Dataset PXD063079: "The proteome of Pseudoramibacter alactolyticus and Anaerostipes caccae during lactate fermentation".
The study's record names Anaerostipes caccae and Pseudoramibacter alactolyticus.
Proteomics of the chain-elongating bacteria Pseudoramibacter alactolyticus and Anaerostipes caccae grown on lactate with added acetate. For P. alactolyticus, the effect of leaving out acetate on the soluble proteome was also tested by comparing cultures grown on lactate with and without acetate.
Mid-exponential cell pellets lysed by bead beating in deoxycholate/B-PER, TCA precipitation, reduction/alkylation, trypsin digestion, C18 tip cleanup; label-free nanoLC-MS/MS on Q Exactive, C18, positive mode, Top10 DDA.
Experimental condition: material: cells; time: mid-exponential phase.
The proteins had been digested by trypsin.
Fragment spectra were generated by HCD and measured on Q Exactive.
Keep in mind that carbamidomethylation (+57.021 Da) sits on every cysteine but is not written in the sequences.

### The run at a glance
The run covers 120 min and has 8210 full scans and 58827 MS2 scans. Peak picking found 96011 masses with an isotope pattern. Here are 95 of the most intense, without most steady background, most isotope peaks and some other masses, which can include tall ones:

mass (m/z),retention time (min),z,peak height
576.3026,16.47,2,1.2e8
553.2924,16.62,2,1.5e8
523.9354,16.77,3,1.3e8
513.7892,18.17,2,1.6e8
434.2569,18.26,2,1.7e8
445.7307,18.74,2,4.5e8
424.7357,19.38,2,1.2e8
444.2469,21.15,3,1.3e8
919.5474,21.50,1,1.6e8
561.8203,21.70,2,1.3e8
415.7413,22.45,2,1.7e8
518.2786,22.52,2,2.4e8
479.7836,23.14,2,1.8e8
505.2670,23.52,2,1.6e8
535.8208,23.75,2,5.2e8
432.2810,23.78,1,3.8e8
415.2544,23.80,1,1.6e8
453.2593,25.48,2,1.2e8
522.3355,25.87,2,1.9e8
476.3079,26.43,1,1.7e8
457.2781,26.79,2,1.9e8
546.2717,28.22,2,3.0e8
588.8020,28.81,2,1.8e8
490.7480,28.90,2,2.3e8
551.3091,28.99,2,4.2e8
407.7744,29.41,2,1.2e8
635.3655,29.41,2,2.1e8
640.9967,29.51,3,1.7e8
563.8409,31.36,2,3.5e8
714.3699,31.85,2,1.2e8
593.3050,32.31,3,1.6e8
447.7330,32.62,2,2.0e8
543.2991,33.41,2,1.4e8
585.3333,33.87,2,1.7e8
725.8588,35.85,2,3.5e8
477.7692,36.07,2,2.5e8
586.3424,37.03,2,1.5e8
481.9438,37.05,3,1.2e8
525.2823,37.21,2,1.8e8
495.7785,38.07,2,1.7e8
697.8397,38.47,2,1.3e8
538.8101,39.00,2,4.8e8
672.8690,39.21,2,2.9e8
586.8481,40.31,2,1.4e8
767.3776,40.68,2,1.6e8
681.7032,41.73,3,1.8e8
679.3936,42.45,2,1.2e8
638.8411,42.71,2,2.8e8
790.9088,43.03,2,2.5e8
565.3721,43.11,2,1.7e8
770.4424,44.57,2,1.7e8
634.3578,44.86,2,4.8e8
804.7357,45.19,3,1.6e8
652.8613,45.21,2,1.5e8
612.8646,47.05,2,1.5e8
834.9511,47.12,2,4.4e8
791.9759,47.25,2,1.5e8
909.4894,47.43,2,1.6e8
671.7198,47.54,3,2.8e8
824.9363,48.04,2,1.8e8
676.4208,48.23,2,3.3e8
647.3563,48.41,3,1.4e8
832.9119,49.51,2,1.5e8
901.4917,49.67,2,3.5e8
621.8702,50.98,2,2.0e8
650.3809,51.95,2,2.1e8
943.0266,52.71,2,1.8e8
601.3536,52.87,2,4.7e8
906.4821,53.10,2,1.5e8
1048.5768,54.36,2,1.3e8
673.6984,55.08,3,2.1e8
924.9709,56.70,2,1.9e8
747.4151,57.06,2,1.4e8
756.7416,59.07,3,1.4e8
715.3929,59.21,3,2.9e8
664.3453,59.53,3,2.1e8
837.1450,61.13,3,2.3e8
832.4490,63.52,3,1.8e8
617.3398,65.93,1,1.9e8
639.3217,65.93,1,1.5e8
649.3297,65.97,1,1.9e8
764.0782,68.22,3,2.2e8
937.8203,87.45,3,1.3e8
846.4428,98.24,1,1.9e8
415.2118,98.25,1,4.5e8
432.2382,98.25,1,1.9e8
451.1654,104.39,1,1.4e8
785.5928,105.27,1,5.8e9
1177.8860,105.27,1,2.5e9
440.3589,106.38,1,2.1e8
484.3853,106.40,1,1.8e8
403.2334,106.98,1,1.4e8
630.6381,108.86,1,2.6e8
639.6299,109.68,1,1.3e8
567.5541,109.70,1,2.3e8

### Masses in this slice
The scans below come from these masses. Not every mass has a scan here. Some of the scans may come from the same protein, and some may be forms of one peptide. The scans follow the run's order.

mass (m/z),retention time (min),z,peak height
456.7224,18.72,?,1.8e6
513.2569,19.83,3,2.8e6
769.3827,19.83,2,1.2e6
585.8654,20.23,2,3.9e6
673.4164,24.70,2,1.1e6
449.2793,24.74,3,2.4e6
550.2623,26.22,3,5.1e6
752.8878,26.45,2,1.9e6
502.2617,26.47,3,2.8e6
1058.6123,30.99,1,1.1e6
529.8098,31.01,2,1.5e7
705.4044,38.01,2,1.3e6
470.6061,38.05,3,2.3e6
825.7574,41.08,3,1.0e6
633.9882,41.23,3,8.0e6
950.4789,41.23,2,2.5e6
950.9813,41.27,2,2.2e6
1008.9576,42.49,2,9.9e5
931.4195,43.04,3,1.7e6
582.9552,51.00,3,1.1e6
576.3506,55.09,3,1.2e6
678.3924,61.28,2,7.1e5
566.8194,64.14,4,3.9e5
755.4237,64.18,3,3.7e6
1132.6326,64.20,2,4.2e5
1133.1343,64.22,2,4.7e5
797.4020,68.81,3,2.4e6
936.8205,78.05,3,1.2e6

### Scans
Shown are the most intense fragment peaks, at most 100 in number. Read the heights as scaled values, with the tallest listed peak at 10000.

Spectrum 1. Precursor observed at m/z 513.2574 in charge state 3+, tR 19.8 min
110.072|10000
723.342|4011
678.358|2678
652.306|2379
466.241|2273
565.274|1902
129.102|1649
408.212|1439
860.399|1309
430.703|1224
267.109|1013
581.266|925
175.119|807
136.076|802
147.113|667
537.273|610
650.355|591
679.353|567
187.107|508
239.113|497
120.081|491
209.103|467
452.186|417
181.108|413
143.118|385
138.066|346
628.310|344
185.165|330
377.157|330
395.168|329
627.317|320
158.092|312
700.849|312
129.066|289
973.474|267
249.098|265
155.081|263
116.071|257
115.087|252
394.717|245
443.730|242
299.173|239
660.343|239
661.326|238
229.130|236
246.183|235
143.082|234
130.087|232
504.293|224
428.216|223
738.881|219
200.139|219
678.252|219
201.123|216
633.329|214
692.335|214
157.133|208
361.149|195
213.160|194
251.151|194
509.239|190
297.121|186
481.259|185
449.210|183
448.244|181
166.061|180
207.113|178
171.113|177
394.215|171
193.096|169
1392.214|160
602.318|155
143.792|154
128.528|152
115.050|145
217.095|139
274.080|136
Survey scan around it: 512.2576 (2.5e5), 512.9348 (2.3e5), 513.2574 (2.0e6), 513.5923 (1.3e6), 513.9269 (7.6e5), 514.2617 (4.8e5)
Leading candidate: HEQGLIHAADGYAR (0.99)
Fragment ions: 175.119 -> y1 | 466.241 -> y4 | 581.266 -> y5 | 652.306 -> y6 | 723.342 -> y7 | 860.399 -> y8 | 430.703 -> y8^2 | 973.474 -> y9 | 700.849 -> y13^2 | 267.109 -> b2 | 395.168 -> b3 | 452.186 -> b4 | 565.274 -> b5 | 678.358 -> b6 | 408.212 -> b7^2 | 443.730 -> b8^2 | 158.092 -> y1-17 | 229.130 -> y2-17 | 449.210 -> y4-17 | 627.317 -> y12-18^2 | 692.335 -> y13-17^2 | 249.098 -> b2-18 | 377.157 -> b3-18 | 660.343 -> b6-18 | 661.326 -> b6-17 | 239.113 -> a2 | 115.087 -> internal AA-28 | 143.082 -> internal AA | 143.118 -> internal GL-28 | 171.113 -> internal GL | 181.108 -> internal HA-28 | 209.103 -> internal HA | 251.151 -> internal IH | 299.173 -> internal QGL | 428.216 -> internal EQGL | 110.072 -> imm. H | 136.076 -> imm. Y

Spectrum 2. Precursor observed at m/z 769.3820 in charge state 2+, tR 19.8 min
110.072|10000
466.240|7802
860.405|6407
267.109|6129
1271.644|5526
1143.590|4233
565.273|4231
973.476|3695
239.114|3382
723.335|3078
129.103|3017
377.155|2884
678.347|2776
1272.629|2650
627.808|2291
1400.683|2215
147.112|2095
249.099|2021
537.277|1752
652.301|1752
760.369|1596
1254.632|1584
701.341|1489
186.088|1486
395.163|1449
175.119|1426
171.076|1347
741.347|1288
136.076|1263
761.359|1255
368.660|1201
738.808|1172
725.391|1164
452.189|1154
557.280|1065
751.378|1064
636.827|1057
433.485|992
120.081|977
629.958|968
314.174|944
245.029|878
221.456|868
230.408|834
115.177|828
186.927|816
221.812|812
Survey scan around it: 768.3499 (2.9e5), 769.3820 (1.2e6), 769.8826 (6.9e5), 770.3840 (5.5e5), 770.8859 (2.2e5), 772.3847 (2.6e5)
Same neutral mass as scan 1, at another charge and at about the same time. The peaks in common include scan 1's b5, b6, y1, y4, y6, y7, y8 and y9.
Leading candidate: HEQGLIHAADGYAR (0.99)
Fragment ions: 175.119 -> y1 | 466.240 -> y4 | 652.301 -> y6 | 723.335 -> y7 | 860.405 -> y8 | 973.476 -> y9 | 1143.590 -> y11 | 1271.644 -> y12 | 1400.683 -> y13 | 267.109 -> b2 | 395.163 -> b3 | 452.189 -> b4 | 565.273 -> b5 | 678.347 -> b6 | 1254.632 -> y12-17 | 627.808 -> y12-17^2 | 249.099 -> b2-18 | 377.155 -> b3-18 | 239.114 -> a2 | 537.277 -> a5 | 760.369 -> precursor-18^2 | 186.088 -> internal QG | 110.072 -> imm. H | 136.076 -> imm. Y

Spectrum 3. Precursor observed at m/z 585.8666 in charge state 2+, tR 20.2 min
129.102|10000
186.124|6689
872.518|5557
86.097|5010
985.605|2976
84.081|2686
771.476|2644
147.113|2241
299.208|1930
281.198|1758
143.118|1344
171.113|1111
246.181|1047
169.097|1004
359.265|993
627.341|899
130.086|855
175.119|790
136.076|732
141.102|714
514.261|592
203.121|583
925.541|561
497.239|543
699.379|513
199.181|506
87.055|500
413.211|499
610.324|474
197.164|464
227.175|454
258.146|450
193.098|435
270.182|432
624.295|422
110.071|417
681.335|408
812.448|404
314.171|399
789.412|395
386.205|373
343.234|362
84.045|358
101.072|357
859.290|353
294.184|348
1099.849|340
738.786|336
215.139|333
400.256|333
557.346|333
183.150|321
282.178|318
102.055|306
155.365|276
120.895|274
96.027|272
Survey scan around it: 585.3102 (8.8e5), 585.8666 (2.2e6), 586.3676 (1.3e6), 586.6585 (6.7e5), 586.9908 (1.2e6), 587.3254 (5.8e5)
Leading candidate: GKITGNQLLVK (0.99)
Fragment ions: 147.113 -> y1 | 246.181 -> y2 | 359.265 -> y3 | 771.476 -> y7 | 872.518 -> y8 | 985.605 -> y9 | 186.124 -> b2 | 299.208 -> b3 | 400.256 -> b4 | 699.379 -> b7 | 925.541 -> b9 | 129.102 -> y1-18 | 130.086 -> y1-17 | 169.097 -> b2-17 | 281.198 -> b3-18 | 282.178 -> b3-17 | 199.181 -> internal LL-28 | 215.139 -> internal IT | 227.175 -> internal LL | 343.234 -> internal KIT | 386.205 -> internal ITGN | 84.045 -> imm. Q-17 | 84.081 -> imm. K-17 | 86.097 -> imm. L/I | 87.055 -> imm. N | 101.072 -> imm. Q

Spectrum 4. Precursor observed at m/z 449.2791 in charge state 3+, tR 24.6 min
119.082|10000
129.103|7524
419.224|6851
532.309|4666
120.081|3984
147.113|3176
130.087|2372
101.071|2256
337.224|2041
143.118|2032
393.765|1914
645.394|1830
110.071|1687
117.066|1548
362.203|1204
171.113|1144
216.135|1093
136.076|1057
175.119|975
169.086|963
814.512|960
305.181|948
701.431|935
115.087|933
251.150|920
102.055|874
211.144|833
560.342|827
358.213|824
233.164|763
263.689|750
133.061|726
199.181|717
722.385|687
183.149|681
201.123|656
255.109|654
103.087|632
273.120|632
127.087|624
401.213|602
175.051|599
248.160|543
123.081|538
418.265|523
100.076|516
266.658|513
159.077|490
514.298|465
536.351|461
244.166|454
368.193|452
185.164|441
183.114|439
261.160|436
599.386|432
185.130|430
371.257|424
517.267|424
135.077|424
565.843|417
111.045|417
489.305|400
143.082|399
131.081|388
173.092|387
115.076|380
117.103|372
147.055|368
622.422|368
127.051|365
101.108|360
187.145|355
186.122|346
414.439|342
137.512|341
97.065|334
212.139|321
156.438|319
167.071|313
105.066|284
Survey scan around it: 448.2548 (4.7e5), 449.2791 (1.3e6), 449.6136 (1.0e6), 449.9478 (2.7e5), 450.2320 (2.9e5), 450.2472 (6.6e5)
Leading candidate: SKKPLFLIGGGTK (0.99)
Fragment ions: 147.113 -> y1 | 248.160 -> y2 | 305.181 -> y3 | 362.203 -> y4 | 419.224 -> y5 | 532.309 -> y6 | 266.658 -> y6^2 | 645.394 -> y7 | 565.843 -> y11^2 | 216.135 -> b2 | 701.431 -> b6 | 814.512 -> b7 | 129.103 -> y1-18 | 130.087 -> y1-17 | 173.092 -> y4-17^2 | 401.213 -> y5-18 | 514.298 -> y6-18 | 212.139 -> b4-18^2 | 536.351 -> b5-18 | 273.120 -> internal GGGT | 358.213 -> internal PLF | 101.108 -> imm. K | 120.081 -> imm. F

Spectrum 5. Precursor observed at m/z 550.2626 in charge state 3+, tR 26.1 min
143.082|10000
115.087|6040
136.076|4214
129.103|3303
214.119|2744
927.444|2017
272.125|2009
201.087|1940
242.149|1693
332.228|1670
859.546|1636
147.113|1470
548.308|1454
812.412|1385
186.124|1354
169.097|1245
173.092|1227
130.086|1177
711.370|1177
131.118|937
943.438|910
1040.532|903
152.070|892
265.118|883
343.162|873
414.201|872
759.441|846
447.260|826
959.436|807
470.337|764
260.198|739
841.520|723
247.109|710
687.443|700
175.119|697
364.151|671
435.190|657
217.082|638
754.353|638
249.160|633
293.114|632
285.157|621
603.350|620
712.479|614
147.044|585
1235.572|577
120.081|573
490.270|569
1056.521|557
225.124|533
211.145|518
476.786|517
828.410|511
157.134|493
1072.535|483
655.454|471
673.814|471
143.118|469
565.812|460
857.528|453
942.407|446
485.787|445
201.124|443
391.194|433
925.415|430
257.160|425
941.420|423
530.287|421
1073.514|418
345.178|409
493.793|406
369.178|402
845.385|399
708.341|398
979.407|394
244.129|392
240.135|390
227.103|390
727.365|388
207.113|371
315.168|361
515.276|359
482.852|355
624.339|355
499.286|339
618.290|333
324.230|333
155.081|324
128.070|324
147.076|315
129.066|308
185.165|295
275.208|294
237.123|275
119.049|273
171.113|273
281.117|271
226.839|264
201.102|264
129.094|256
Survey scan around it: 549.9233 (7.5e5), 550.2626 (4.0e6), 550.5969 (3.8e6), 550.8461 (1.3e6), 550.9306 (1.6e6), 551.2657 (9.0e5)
Leading candidate: no peptide assigned

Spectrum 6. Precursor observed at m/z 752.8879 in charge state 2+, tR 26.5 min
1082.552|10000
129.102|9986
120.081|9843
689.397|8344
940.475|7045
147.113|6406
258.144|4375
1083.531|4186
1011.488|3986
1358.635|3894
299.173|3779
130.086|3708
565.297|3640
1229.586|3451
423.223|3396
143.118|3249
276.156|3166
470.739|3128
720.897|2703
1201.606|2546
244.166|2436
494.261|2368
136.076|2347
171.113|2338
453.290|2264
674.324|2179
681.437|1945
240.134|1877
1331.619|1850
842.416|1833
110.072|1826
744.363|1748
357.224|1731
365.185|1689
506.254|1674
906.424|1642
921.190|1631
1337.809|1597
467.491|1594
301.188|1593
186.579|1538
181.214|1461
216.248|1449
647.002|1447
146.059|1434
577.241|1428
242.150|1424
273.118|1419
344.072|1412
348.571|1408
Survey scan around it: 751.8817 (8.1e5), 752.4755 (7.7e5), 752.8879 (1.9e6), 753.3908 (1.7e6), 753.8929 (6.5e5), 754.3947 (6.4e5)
Leading candidate: VTRPEEIDAAFEK (0.99)
Fragment ions: 147.113 -> y1 | 276.156 -> y2 | 423.223 -> y3 | 494.261 -> y4 | 565.297 -> y5 | 357.224 -> b3 | 940.475 -> b8 | 470.739 -> b8^2 | 506.254 -> b9^2 | 1082.552 -> b10 | 129.102 -> y1-18 | 130.086 -> y1-17 | 258.144 -> y2-18 | 120.081 -> imm. F

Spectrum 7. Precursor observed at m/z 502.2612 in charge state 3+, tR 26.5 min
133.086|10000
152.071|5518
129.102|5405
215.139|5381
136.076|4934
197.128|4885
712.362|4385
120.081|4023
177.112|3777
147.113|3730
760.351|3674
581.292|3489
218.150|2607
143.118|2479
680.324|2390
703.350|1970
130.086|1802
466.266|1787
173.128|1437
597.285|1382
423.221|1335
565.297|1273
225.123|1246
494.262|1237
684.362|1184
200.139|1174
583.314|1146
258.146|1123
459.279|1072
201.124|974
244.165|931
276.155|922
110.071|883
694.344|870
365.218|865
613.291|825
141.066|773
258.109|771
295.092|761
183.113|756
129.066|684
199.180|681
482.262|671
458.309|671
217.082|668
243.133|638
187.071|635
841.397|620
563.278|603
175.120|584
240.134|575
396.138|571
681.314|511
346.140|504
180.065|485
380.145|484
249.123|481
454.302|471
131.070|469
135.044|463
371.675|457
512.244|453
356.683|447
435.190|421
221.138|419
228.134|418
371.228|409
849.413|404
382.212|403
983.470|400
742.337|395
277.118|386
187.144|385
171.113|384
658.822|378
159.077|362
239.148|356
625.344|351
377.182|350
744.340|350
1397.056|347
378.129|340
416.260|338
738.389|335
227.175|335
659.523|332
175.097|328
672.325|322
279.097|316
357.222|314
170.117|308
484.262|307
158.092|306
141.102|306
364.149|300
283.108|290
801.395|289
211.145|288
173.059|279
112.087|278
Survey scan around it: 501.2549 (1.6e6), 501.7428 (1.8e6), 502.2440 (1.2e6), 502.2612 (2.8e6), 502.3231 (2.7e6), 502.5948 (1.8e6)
The same neutral mass as scan 6, in a different charge state and at about the same time. Recurring here: that scan's b3, y1, y2, y3, y4 and y5.
Leading candidate: VTRPEEIDAAFEK (0.99)
Fragment ions: 147.113 -> y1 | 276.155 -> y2 | 423.221 -> y3 | 494.262 -> y4 | 565.297 -> y5 | 680.324 -> y6 | 703.350 -> y12^2 | 201.124 -> b2 | 357.222 -> b3 | 583.314 -> b5 | 712.362 -> b6 | 356.683 -> b6^2 | 129.102 -> y1-18 | 130.086 -> y1-17 | 258.146 -> y2-18 | 183.113 -> b2-18 | 694.344 -> b6-18 | 173.128 -> a2 | 684.362 -> a6 | 258.109 -> internal DAA | 512.244 -> internal RPEE | 112.087 -> imm. R-17 | 120.081 -> imm. F

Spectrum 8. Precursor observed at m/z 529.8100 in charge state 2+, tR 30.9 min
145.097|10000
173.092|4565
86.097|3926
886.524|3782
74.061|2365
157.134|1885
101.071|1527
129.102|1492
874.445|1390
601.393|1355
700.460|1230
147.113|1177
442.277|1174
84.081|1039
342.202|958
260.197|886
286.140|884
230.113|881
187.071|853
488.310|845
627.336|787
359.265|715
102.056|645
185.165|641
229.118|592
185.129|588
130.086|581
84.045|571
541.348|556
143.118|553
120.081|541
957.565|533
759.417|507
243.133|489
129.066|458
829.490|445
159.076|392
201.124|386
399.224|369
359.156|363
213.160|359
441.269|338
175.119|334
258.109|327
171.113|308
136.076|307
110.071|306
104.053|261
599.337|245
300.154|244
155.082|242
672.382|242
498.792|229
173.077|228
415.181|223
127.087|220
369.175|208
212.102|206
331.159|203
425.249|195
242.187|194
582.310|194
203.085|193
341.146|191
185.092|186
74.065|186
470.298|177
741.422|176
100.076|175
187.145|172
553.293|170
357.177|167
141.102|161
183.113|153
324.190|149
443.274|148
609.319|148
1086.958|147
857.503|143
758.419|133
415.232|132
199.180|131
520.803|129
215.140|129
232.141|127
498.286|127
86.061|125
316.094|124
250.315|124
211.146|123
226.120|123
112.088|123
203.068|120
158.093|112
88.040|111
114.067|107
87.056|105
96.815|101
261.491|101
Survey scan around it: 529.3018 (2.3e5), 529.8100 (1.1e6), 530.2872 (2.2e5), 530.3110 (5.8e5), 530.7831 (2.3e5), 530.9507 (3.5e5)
Leading candidate: TAGEVIEVLK (0.99)
Fragment ions: 147.113 -> y1 | 260.197 -> y2 | 359.265 -> y3 | 488.310 -> y4 | 601.393 -> y5 | 700.460 -> y6 | 886.524 -> y8 | 957.565 -> y9 | 173.092 -> b2 | 230.113 -> b3 | 359.156 -> b4 | 129.102 -> y1-18 | 130.086 -> y1-17 | 242.187 -> y2-18 | 470.298 -> y4-18 | 155.082 -> b2-18 | 212.102 -> b3-18 | 341.146 -> b4-18 | 553.293 -> b6-18 | 74.061 -> a1 | 145.097 -> a2 | 331.159 -> a4 | 520.803 -> precursor-18^2 | 101.071 -> internal AG-28 | 129.066 -> internal AG | 159.076 -> internal GE-28 | 185.165 -> internal VI-28 | 187.071 -> internal GE | 201.124 -> internal EV-28 | 213.160 -> internal VI | 215.140 -> internal IE-28 | 229.118 -> internal EV | 243.133 -> internal IE | 258.109 -> internal AGE | 286.140 -> internal GEV | 324.190 -> internal EVI-18 | 342.202 -> internal EVI | 357.177 -> internal AGEV | 399.224 -> internal GEVI | 441.269 -> internal VIEV | 84.045 -> imm. E-18 | 84.081 -> imm. K-17 | 86.097 -> imm. L/I | 102.056 -> imm. E

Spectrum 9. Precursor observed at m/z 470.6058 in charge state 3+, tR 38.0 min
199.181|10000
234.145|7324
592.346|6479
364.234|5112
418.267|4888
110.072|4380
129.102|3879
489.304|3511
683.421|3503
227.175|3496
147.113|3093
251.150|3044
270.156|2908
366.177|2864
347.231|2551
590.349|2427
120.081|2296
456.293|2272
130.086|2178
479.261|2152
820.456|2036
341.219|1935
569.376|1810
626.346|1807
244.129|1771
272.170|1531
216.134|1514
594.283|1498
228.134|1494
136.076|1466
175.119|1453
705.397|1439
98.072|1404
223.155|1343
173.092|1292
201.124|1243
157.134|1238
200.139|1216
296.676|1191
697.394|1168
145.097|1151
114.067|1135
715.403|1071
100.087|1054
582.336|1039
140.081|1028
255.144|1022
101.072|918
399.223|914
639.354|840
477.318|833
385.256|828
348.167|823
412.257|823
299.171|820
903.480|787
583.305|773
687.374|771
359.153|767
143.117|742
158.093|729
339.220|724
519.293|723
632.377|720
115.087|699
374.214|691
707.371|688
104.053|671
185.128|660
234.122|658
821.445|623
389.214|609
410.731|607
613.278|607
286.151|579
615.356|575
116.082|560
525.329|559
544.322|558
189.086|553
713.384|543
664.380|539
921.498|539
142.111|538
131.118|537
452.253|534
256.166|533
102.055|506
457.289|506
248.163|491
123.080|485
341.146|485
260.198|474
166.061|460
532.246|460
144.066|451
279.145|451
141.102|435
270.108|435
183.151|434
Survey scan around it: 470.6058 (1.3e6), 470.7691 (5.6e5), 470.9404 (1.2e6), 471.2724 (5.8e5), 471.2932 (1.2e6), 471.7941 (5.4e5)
Leading candidate: IIHIDIDTAAISK (0.99)
Fragment ions: 147.113 -> y1 | 234.145 -> y2 | 347.231 -> y3 | 418.267 -> y4 | 489.304 -> y5 | 590.349 -> y6 | 227.175 -> b2 | 364.234 -> b3 | 477.318 -> b4 | 592.346 -> b5 | 296.676 -> b5^2 | 820.456 -> b7 | 410.731 -> b7^2 | 921.498 -> b8 | 129.102 -> y1-18 | 130.086 -> y1-17 | 216.134 -> y2-18 | 201.124 -> y4-17^2 | 452.253 -> b8-18^2 | 199.181 -> a2 | 145.097 -> internal TA-28 | 157.134 -> internal AI-28 | 173.092 -> internal TA | 185.128 -> internal AI | 223.155 -> internal IH-28 | 244.129 -> internal TAA | 251.150 -> internal IH | 256.166 -> internal AAI | 359.153 -> internal DTAA | 366.177 -> internal HID | 479.261 -> internal IHID | 110.072 -> imm. H

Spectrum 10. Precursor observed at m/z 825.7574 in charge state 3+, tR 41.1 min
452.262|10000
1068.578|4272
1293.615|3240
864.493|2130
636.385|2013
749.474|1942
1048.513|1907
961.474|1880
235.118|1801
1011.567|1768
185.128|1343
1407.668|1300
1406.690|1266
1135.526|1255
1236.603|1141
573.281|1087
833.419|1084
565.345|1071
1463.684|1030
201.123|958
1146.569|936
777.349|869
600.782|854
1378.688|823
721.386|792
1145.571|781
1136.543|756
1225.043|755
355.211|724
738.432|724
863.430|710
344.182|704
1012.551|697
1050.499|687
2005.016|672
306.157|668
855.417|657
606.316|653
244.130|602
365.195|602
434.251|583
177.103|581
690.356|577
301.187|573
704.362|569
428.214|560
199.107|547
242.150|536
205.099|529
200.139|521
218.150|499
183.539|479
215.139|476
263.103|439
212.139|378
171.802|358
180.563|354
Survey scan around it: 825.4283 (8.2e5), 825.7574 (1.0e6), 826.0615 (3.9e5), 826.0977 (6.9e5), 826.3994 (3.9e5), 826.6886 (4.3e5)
Leading candidate: AIYAREEQSSTGLGFDIAIPHAK selected as M+1 (0.90)
Fragment ions: 218.150 -> y2 | 355.211 -> y3 | 452.262 -> y4 | 565.345 -> y5 | 636.385 -> y6 | 749.474 -> y7 | 864.493 -> y8 | 1011.567 -> y9 | 1068.578 -> y10 | 1145.571 -> y21^2 | 185.128 -> b2 | 704.362 -> b6 | 833.419 -> b7 | 961.474 -> b8 | 1048.513 -> b9 | 1135.526 -> b10 | 1236.603 -> b11 | 1293.615 -> b12 | 1406.690 -> b13 | 1463.684 -> b14 | 200.139 -> y2-18 | 201.123 -> y2-17 | 434.251 -> y4-18 | 344.182 -> b6-17^2 | 2005.016 -> b19-18 | 1378.688 -> a13 | 177.103 -> internal GF-28 | 205.099 -> internal GF | 235.118 -> internal PH | 263.103 -> internal FD | 306.157 -> internal PHA

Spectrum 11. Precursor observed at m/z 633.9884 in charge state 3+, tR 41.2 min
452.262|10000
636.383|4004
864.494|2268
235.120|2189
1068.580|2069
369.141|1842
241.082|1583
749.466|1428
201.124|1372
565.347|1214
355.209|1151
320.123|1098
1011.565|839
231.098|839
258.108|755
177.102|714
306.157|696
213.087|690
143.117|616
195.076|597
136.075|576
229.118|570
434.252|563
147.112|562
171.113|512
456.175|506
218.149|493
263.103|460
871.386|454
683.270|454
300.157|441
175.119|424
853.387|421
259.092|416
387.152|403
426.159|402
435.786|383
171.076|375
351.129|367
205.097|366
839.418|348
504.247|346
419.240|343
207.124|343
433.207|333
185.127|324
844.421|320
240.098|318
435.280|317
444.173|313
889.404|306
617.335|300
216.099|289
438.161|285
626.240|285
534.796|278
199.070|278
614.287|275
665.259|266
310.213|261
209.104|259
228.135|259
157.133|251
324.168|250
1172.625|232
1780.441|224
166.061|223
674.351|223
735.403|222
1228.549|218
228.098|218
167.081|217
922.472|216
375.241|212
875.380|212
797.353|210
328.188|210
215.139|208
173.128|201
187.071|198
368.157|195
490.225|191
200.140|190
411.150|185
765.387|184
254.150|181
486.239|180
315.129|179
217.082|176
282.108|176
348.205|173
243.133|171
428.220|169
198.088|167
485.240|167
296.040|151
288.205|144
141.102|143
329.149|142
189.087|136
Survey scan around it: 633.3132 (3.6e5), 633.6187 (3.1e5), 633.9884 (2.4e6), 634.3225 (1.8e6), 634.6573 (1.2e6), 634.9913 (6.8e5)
Leading candidate: EEQSSTGLGFDIAIPHAK (0.99)
Fragment ions: 147.112 -> y1 | 218.149 -> y2 | 355.209 -> y3 | 452.262 -> y4 | 565.347 -> y5 | 636.383 -> y6 | 749.466 -> y7 | 375.241 -> y7^2 | 864.494 -> y8 | 1011.565 -> y9 | 1068.580 -> y10 | 534.796 -> y10^2 | 259.092 -> b2 | 387.152 -> b3 | 200.140 -> y2-18 | 201.124 -> y2-17 | 434.252 -> y4-18 | 241.082 -> b2-18 | 369.141 -> b3-18 | 456.175 -> b4-18 | 871.386 -> b9-18 | 231.098 -> a2 | 143.117 -> internal GL-28 | 157.133 -> internal IA-28 | 171.076 -> internal ST-18 | 171.113 -> internal GL | 177.102 -> internal GF-28 | 185.127 -> internal IA | 189.087 -> internal ST | 198.088 -> internal QS-18 | 205.097 -> internal GF | 207.124 -> internal PH-28 | 209.104 -> internal HA | 216.099 -> internal QS | 228.135 -> internal GLG | 229.118 -> internal DI | 235.120 -> internal PH | 240.098 -> internal EQ-18 | 258.108 -> internal EQ | 263.103 -> internal FD | 300.157 -> internal DIA | 306.157 -> internal PHA | 320.123 -> internal GFD | 348.205 -> internal IPH | 419.240 -> internal AIPH | 433.207 -> internal LGFD

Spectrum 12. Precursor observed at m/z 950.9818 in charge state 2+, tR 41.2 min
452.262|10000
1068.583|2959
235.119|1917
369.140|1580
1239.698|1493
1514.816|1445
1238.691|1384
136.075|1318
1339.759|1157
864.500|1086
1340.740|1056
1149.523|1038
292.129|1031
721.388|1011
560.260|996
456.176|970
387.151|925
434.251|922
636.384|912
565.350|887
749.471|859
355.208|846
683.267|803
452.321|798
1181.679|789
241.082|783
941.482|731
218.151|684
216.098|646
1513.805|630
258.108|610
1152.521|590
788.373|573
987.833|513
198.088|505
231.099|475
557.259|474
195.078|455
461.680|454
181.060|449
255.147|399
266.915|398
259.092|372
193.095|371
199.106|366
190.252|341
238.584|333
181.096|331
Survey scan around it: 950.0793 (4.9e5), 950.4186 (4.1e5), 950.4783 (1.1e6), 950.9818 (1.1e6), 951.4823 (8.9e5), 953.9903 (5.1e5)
Leading candidate: EEQSSTGLGFDIAIPHAK selected as M+1 (0.99)
Fragment ions: 218.151 -> y2 | 355.208 -> y3 | 452.262 -> y4 | 565.350 -> y5 | 636.384 -> y6 | 749.471 -> y7 | 864.500 -> y8 | 1068.583 -> y10 | 1181.679 -> y11 | 1238.691 -> y12 | 1339.759 -> y13 | 1513.805 -> y15 | 259.092 -> b2 | 387.151 -> b3 | 434.251 -> y4-18 | 241.082 -> b2-18 | 369.140 -> b3-18 | 456.176 -> b4-18 | 231.099 -> a2 | 941.482 -> precursor-18^2 | 198.088 -> internal QS-18 | 216.098 -> internal QS | 235.119 -> internal PH | 258.108 -> internal EQ | 1239.698 -> y12 13C | 1514.816 -> y15 13C

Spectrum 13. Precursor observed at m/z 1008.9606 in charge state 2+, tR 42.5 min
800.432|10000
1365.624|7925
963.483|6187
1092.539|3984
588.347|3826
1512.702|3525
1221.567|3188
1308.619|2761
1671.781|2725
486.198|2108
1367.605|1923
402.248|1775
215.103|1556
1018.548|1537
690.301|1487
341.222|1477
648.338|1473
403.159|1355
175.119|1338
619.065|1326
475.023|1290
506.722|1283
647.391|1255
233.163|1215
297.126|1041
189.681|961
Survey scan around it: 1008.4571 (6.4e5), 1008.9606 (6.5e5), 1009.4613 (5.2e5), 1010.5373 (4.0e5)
Leading candidate: DVMGTFGSEEYPDSVNIR selected as M+1 (0.99)
Fragment ions: 175.119 -> y1 | 402.248 -> y3 | 588.347 -> y5 | 800.432 -> y7 | 963.483 -> y8 | 1092.539 -> y9 | 1221.567 -> y10 | 1308.619 -> y11 | 1365.624 -> y12 | 1512.702 -> y13 | 215.103 -> b2 | 403.159 -> b4 | 486.198 -> b5-18 | 690.301 -> b7-18

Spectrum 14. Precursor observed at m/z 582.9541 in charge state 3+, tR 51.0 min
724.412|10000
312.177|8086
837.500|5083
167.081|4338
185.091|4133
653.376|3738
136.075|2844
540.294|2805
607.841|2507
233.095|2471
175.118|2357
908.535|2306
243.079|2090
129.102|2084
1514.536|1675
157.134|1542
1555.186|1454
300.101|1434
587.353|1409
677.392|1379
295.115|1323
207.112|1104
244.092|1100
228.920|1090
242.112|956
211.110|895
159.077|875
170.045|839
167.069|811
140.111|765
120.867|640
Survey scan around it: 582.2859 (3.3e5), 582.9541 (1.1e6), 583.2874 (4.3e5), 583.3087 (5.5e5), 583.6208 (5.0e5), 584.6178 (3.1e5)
Leading candidate: EMGGETSFAIALLDHR (0.90)
Fragment ions: 175.118 -> y1 | 312.177 -> y2 | 540.294 -> y4 | 653.376 -> y5 | 724.412 -> y6 | 837.500 -> y7 | 908.535 -> y8 | 243.079 -> b2-18 | 300.101 -> b3-18 | 233.095 -> a2 | 244.092 -> internal GGE

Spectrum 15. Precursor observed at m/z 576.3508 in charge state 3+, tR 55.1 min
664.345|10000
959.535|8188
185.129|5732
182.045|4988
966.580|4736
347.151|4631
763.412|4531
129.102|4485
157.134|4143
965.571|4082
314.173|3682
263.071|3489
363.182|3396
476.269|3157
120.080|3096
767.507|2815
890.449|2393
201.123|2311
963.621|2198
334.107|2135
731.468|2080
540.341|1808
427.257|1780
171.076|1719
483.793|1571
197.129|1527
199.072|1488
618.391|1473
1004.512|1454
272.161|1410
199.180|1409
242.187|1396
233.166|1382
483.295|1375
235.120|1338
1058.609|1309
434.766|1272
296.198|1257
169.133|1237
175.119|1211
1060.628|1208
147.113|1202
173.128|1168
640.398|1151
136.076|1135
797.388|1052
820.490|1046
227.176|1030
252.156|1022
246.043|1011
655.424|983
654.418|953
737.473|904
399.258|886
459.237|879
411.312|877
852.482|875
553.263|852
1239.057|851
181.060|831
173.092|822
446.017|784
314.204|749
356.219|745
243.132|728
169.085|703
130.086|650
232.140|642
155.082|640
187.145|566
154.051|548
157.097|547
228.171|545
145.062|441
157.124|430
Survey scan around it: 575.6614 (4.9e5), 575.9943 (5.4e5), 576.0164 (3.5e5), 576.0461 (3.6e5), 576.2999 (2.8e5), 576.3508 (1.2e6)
Leading candidate: LAEILKVPVVSTIMGR selected as M+1 (0.99)
Fragment ions: 175.119 -> y1 | 232.140 -> y2 | 363.182 -> y3 | 476.269 -> y4 | 664.345 -> y6 | 763.412 -> y7 | 959.535 -> y9 | 1058.609 -> y10 | 185.129 -> b2 | 314.173 -> b3 | 427.257 -> b4 | 540.341 -> b5 | 767.507 -> b7 | 963.621 -> b9 | 459.237 -> y4-17 | 157.134 -> a2 | 399.258 -> a4 | 296.198 -> internal VPV | 356.219 -> internal EIL

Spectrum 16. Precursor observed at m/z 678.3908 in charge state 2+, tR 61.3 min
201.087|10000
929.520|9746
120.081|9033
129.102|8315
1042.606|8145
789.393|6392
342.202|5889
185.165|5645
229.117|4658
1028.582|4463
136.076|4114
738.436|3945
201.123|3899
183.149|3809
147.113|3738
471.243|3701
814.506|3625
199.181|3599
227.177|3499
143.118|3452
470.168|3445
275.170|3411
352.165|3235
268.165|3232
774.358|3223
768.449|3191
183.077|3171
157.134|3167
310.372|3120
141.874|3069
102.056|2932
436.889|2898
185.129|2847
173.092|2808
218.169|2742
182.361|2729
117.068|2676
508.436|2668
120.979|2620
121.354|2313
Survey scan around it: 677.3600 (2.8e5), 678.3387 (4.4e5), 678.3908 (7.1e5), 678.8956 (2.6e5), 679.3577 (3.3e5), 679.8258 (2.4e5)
Leading candidate: EAILDILELAQK (0.90)
Fragment ions: 147.113 -> y1 | 275.170 -> y2 | 814.506 -> y7 | 929.520 -> y8 | 1042.606 -> y9 | 201.087 -> b2 | 768.449 -> b7 | 129.102 -> y1-18 | 342.202 -> y6-18^2 | 183.077 -> b2-18 | 102.056 -> a1 | 173.092 -> a2 | 471.243 -> internal DILE

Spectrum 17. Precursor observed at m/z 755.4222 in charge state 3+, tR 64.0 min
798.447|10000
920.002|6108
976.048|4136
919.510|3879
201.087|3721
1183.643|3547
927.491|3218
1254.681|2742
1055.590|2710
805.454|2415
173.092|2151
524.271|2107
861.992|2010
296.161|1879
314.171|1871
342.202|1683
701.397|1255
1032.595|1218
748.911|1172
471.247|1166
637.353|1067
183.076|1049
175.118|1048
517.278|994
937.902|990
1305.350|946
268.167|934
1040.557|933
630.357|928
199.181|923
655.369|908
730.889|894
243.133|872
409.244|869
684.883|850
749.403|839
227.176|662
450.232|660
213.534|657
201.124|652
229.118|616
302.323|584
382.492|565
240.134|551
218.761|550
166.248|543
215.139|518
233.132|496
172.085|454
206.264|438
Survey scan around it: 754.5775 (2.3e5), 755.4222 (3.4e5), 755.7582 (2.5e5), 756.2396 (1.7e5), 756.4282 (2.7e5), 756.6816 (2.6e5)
Relative to scan 16, the neutral mass is about 908.48 Da heavier. Recurring here: that scan's b2. Moved by the same mass: scan 16's y1 to 1055.590 (y9 here), y2 to 1183.643 (y10 here).
Leading candidate: EAILDILELAQKEPALNVER (0.99)
Fragment ions: 175.118 -> y1 | 517.278 -> y4 | 630.357 -> y5 | 701.397 -> y6 | 798.447 -> y7 | 927.491 -> y8 | 1055.590 -> y9 | 1183.643 -> y10 | 1254.681 -> y11 | 748.911 -> y13^2 | 805.454 -> y14^2 | 861.992 -> y15^2 | 919.510 -> y16^2 | 976.048 -> y17^2 | 1032.595 -> y18^2 | 201.087 -> b2 | 314.171 -> b3 | 655.369 -> b6 | 183.076 -> b2-18 | 296.161 -> b3-18 | 409.244 -> b4-18 | 524.271 -> b5-18 | 637.353 -> b6-18 | 173.092 -> a2 | 199.181 -> internal IL-28 | 201.124 -> internal LD-28 | 215.139 -> internal LE-28 | 227.176 -> internal IL | 229.118 -> internal LD | 243.133 -> internal LE | 342.202 -> internal ILD | 471.247 -> internal DILE

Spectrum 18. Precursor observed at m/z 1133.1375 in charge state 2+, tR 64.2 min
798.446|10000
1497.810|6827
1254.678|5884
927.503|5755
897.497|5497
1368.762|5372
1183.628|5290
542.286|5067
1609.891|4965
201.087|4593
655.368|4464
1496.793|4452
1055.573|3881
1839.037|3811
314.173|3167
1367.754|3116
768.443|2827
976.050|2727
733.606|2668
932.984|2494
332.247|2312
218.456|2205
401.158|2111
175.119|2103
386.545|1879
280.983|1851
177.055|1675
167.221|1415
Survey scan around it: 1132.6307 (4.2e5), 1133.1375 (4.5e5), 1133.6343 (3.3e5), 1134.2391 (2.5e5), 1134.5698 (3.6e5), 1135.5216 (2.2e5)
Leading candidate: EAILDILELAQKEPALNVER selected as M+1 (0.98)
Fragment ions: 175.119 -> y1 | 798.446 -> y7 | 927.503 -> y8 | 1055.573 -> y9 | 1183.628 -> y10 | 1254.678 -> y11 | 1367.754 -> y12 | 1496.793 -> y13 | 1609.891 -> y14 | 976.050 -> y17^2 | 201.087 -> b2 | 314.173 -> b3 | 542.286 -> b5 | 655.368 -> b6 | 768.443 -> b7 | 897.497 -> b8 | 1368.762 -> y12 13C

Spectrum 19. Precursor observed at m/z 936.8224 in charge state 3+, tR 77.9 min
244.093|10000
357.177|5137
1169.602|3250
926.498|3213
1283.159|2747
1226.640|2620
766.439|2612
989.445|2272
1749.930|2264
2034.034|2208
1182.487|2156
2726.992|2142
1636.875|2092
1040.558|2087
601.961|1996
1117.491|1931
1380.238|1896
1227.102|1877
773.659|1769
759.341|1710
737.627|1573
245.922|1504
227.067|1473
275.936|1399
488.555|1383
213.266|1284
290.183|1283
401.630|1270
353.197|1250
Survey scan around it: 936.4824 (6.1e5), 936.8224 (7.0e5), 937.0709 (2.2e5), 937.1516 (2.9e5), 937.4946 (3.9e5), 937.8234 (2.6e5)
Leading candidate: DQIIEEMVTLLDEGGVLADKEAYKK selected as M+1 (0.60); else anything else (0.40)
Fragment ions: 766.439 -> y6 | 1040.558 -> y19^2 | 1169.602 -> y21^2 | 244.093 -> b2 | 357.177 -> b3 | 227.067 -> b2-17

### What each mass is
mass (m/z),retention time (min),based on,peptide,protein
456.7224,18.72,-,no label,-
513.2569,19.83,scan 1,HEQGLIHAADGYAR,ilvB
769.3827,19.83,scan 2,HEQGLIHAADGYAR,ilvB
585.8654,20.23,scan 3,GKITGNQLLVK,ilvB
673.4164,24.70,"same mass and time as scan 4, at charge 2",SKKPLFLIGGGTK,ilvB
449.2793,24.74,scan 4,SKKPLFLIGGGTK,ilvB
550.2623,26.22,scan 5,no label,-
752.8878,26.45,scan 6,VTRPEEIDAAFEK,ilvB
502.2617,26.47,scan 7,VTRPEEIDAAFEK,ilvB
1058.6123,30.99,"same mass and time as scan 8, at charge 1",TAGEVIEVLK,fruA
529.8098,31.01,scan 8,TAGEVIEVLK,fruA
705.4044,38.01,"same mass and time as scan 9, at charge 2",IIHIDIDTAAISK,ilvB
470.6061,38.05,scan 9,IIHIDIDTAAISK,ilvB
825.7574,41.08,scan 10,AIYAREEQSSTGLGFDIAIPHAK selected as M+1,fruA
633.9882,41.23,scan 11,EEQSSTGLGFDIAIPHAK,fruA
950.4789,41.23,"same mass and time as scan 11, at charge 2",EEQSSTGLGFDIAIPHAK,fruA
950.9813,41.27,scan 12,EEQSSTGLGFDIAIPHAK selected as M+1,fruA
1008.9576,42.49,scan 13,DVMGTFGSEEYPDSVNIR selected as M+1,ilvB
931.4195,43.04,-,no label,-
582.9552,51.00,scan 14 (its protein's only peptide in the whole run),EMGGETSFAIALLDHR,DUF4446 family protein (B0MH53) (rests on one peptide)
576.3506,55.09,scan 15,LAEILKVPVVSTIMGR selected as M+1,ilvB
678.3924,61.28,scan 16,EAILDILELAQK,ilvB
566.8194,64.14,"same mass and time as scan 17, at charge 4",EAILDILELAQKEPALNVER,ilvB
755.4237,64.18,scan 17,EAILDILELAQKEPALNVER,ilvB
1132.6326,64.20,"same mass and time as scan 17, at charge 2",EAILDILELAQKEPALNVER,ilvB
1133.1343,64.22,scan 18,EAILDILELAQKEPALNVER selected as M+1,ilvB
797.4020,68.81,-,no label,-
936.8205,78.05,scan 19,DQIIEEMVTLLDEGGVLADKEAYKK selected as M+1 (uncertain),"fruA, if the peptide is right"

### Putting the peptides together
- Scans 1, 2, 3, 4, 6, 7, 9, 13, 15, 16, 17 and 18: 9 peptides of Acetolactate synthase (ilvB, B0M9P0, Anaerostipes caccae). These scans cover residues 2-12, 50-63, 164-181, 204-216, 227-242, 298-310, 324-343 and 529-541 of its 579 residues.
- Scans 8, 10, 11 and 12: 3 peptides of PTS system fructose-specific EIIABC component (fruA, B0MEG1, Anaerostipes caccae). These scans cover residues 47-69 and 138-147 of its 149 residues. Scan 19 may belong here too.